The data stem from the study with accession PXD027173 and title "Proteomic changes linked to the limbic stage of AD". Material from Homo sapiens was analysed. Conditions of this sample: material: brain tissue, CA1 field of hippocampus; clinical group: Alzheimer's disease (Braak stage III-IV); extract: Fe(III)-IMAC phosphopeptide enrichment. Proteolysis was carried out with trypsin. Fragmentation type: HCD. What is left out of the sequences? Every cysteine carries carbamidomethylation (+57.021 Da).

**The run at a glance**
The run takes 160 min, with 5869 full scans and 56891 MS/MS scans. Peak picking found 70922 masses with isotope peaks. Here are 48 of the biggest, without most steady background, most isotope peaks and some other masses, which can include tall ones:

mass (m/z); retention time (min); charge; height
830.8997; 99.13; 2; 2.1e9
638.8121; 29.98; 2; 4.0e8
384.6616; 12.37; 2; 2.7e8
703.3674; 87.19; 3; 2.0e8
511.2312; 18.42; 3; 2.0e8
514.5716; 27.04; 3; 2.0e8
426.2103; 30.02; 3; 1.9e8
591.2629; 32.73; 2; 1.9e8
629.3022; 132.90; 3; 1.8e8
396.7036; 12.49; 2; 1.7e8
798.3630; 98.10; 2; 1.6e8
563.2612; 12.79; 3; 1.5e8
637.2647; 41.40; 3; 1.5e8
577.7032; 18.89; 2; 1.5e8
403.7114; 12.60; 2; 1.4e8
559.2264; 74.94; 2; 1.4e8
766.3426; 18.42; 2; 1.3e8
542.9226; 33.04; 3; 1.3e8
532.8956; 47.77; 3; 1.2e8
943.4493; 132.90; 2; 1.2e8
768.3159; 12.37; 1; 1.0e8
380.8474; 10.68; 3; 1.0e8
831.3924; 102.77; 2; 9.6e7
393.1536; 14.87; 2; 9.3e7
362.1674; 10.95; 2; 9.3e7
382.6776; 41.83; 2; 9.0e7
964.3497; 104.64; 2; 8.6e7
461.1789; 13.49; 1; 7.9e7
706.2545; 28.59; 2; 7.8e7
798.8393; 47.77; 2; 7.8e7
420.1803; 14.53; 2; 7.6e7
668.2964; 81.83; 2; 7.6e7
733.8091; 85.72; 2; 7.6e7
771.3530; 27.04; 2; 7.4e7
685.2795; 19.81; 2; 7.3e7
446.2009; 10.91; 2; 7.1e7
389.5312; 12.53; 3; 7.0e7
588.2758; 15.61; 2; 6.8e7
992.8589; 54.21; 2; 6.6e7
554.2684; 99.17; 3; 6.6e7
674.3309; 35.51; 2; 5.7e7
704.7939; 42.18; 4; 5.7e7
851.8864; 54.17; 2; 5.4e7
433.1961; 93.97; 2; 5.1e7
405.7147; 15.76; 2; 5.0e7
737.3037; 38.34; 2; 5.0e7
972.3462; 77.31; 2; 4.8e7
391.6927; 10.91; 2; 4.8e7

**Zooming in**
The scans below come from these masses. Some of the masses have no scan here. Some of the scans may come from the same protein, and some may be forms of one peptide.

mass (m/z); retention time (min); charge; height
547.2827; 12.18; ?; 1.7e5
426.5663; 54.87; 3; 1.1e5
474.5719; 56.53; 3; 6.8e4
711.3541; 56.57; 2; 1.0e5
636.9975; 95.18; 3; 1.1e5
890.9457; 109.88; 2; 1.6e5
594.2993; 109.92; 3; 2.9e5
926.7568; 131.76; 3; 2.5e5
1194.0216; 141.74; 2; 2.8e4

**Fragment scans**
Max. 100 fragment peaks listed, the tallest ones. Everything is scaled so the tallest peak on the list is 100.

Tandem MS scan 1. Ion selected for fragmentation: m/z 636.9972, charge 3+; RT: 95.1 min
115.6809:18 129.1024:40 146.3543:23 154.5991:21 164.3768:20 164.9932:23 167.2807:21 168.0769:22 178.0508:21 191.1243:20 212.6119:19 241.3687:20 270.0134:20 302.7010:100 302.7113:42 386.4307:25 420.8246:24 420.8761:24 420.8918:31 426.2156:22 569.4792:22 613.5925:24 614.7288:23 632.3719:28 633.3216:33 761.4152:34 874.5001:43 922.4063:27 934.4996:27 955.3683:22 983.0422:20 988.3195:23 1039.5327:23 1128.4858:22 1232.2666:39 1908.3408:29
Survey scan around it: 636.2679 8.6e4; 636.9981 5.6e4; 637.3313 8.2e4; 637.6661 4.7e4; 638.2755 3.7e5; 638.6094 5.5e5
Ions assigned:
129.1024,y1-H2O
632.3719,y5
761.4152,y6
874.5001,y7
922.4063,b7
First choice: KQS(+79.97)QQLELLESELRK
ID confidence: high
Could also be: none close

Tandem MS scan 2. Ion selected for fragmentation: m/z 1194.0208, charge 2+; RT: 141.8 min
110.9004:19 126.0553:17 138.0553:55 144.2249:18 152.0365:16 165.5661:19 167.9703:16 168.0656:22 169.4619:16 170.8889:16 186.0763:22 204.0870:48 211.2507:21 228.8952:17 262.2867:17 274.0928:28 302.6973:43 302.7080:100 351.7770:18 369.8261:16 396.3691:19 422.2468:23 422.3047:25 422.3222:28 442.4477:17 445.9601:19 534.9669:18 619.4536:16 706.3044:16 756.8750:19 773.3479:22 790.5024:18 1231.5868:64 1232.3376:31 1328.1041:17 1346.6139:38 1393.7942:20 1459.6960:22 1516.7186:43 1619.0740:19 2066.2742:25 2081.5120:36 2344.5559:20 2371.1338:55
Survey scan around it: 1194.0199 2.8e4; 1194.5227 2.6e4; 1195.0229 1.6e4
Ions assigned:
773.3479,b7-H3PO4
1231.5868,y10
1346.6139,y11
1459.6960,y12
1516.7186,y13
First choice: EDQFS(+79.97)ALGLDPCLLEDELDK
ID confidence: low
Could also be: none close

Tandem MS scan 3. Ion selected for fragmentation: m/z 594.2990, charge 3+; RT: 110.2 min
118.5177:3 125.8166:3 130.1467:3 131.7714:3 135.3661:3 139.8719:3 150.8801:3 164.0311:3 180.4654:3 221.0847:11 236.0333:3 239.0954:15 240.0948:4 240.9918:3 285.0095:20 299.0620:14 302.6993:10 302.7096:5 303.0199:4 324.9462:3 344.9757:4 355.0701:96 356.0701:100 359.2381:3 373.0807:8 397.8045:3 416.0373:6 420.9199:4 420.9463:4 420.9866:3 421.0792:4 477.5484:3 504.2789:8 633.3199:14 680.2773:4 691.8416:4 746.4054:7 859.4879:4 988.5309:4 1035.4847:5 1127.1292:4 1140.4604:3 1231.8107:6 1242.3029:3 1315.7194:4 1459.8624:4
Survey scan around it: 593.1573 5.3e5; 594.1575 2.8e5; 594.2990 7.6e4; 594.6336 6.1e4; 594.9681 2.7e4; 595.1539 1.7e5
Relative to scan 1, the neutral mass is about 128.09 Da lighter. Shifted by that mass: scan 1's y5 to 504.2789 (y4 here), y6 to 633.3199 (y5 here), y7 to 746.4054 (y6 here).
Ions assigned:
504.2789,y4
633.3199,y5
680.2773,b5
746.4054,y6
859.4879,y7
988.5309,y8
1035.4847,b8
First choice: KQS(+79.97)QQLELLESELR
ID confidence: high
Could also be: none close

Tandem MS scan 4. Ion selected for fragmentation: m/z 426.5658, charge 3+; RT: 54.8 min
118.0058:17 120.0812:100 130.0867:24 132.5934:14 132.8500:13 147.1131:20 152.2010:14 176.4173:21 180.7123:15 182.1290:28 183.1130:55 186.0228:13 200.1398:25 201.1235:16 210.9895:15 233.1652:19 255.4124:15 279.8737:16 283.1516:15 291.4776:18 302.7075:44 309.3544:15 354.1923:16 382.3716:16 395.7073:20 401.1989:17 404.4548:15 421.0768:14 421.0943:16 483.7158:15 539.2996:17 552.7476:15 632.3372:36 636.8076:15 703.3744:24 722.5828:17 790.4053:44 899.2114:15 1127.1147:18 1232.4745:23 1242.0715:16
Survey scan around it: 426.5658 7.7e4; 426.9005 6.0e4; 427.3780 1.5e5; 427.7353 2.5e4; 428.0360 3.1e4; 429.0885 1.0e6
Ions assigned:
120.0812,imm(F)
130.0867,y1-NH3
147.1131,y1
200.1398,a2
395.7073,y7^2+
632.3372,y5
703.3744,y6
790.4053,y7
First choice: QVLFSADDRVK
ID confidence: moderate
Could also be: none close

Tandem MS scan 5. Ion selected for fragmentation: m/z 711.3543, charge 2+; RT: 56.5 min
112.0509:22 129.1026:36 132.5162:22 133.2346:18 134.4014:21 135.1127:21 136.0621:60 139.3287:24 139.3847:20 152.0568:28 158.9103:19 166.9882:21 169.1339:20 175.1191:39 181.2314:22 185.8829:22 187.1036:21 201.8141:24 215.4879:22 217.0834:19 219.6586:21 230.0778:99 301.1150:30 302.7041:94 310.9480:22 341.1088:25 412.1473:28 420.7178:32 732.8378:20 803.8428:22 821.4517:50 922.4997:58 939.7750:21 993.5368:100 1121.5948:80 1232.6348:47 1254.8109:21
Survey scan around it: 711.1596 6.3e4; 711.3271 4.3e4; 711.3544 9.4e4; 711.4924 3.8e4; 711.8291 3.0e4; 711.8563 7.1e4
Ions assigned:
175.1191,y1
230.0778,b2
301.1150,b3
341.1088,b4-NH3
412.1473,b5-NH3
821.4517,y6
922.4997,y7
993.5368,y8
1121.5948,y10
First choice: DNAGAATEEFIKR
ID confidence: very high
Could also be: none close

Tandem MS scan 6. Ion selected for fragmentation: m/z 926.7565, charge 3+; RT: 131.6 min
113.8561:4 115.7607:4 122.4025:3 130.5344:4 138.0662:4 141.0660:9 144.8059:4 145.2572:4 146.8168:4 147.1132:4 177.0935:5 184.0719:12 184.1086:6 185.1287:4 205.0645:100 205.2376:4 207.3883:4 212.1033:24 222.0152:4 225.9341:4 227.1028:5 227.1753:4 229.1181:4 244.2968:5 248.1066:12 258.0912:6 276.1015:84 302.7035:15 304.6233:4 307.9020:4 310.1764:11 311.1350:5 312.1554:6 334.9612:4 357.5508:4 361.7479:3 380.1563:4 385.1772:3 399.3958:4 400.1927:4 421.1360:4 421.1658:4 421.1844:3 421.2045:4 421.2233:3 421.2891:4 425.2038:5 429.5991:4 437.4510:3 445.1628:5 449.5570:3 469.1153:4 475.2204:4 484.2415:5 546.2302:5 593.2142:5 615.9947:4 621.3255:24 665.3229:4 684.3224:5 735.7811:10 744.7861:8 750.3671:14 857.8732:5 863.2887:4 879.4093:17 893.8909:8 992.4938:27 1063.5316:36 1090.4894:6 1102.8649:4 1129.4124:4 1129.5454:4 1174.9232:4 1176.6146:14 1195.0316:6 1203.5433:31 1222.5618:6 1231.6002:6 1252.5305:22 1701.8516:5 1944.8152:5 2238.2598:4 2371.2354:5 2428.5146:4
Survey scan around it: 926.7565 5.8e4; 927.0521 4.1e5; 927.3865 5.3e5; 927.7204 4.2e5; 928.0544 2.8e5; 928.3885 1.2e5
Ions assigned:
147.1132,y1
310.1764,y2
312.1554,int. PVD
425.2038,y3
475.2204,int. PVDY
593.2142,b10-H2O^2+
621.3255,y5
735.7811,b13-H2O^2+
744.7861,b13^2+
750.3671,y6
857.8732,b15^2+
879.4093,y7
992.4938,y8
1063.5316,y9
1176.6146,y10
First choice: EHS(+79.97)SEHVTESVADLLALEEPVDYK at M+1
ID confidence: very low
Could also be: EHSS(+79.97)EHVTESVADLLALEEPVDYK at M+1, very low; EHSSEHVTES(+79.97)VADLLALEEPVDYK at M+1, very low; EHSSEHVT(+79.97)ESVADLLALEEPVDYK at M+1, very low
Positional isomers that this scan does not fully resolve.

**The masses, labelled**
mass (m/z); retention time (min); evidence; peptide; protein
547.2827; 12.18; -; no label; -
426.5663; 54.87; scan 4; QVLFSADDRVK (uncertain); ALDOC, if the peptide is right
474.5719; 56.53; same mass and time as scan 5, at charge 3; DNAGAATEEFIKR; ALDOC
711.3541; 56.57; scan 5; DNAGAATEEFIKR; ALDOC
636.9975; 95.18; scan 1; KQS(+79.97)QQLELLESELRK; PLXNC1
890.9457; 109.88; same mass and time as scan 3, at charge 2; KQS(+79.97)QQLELLESELR; PLXNC1
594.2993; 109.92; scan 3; KQS(+79.97)QQLELLESELR; PLXNC1
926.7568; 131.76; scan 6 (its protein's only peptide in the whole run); EHS(+79.97)SEHVTESVADLLALEEPVDYK at M+1 (site uncertain); SLC6A17 (rests on one peptide)
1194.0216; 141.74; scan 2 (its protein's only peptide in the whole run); EDQFS(+79.97)ALGLDPCLLEDELDK (uncertain); SLC6A17, if the peptide is right (rests on one peptide)

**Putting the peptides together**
- Scans 1 and 3: 2 peptides of Plexin-C1 (PLXNC1, O60486). These scans cover residues 976-990 of its 1568 residues.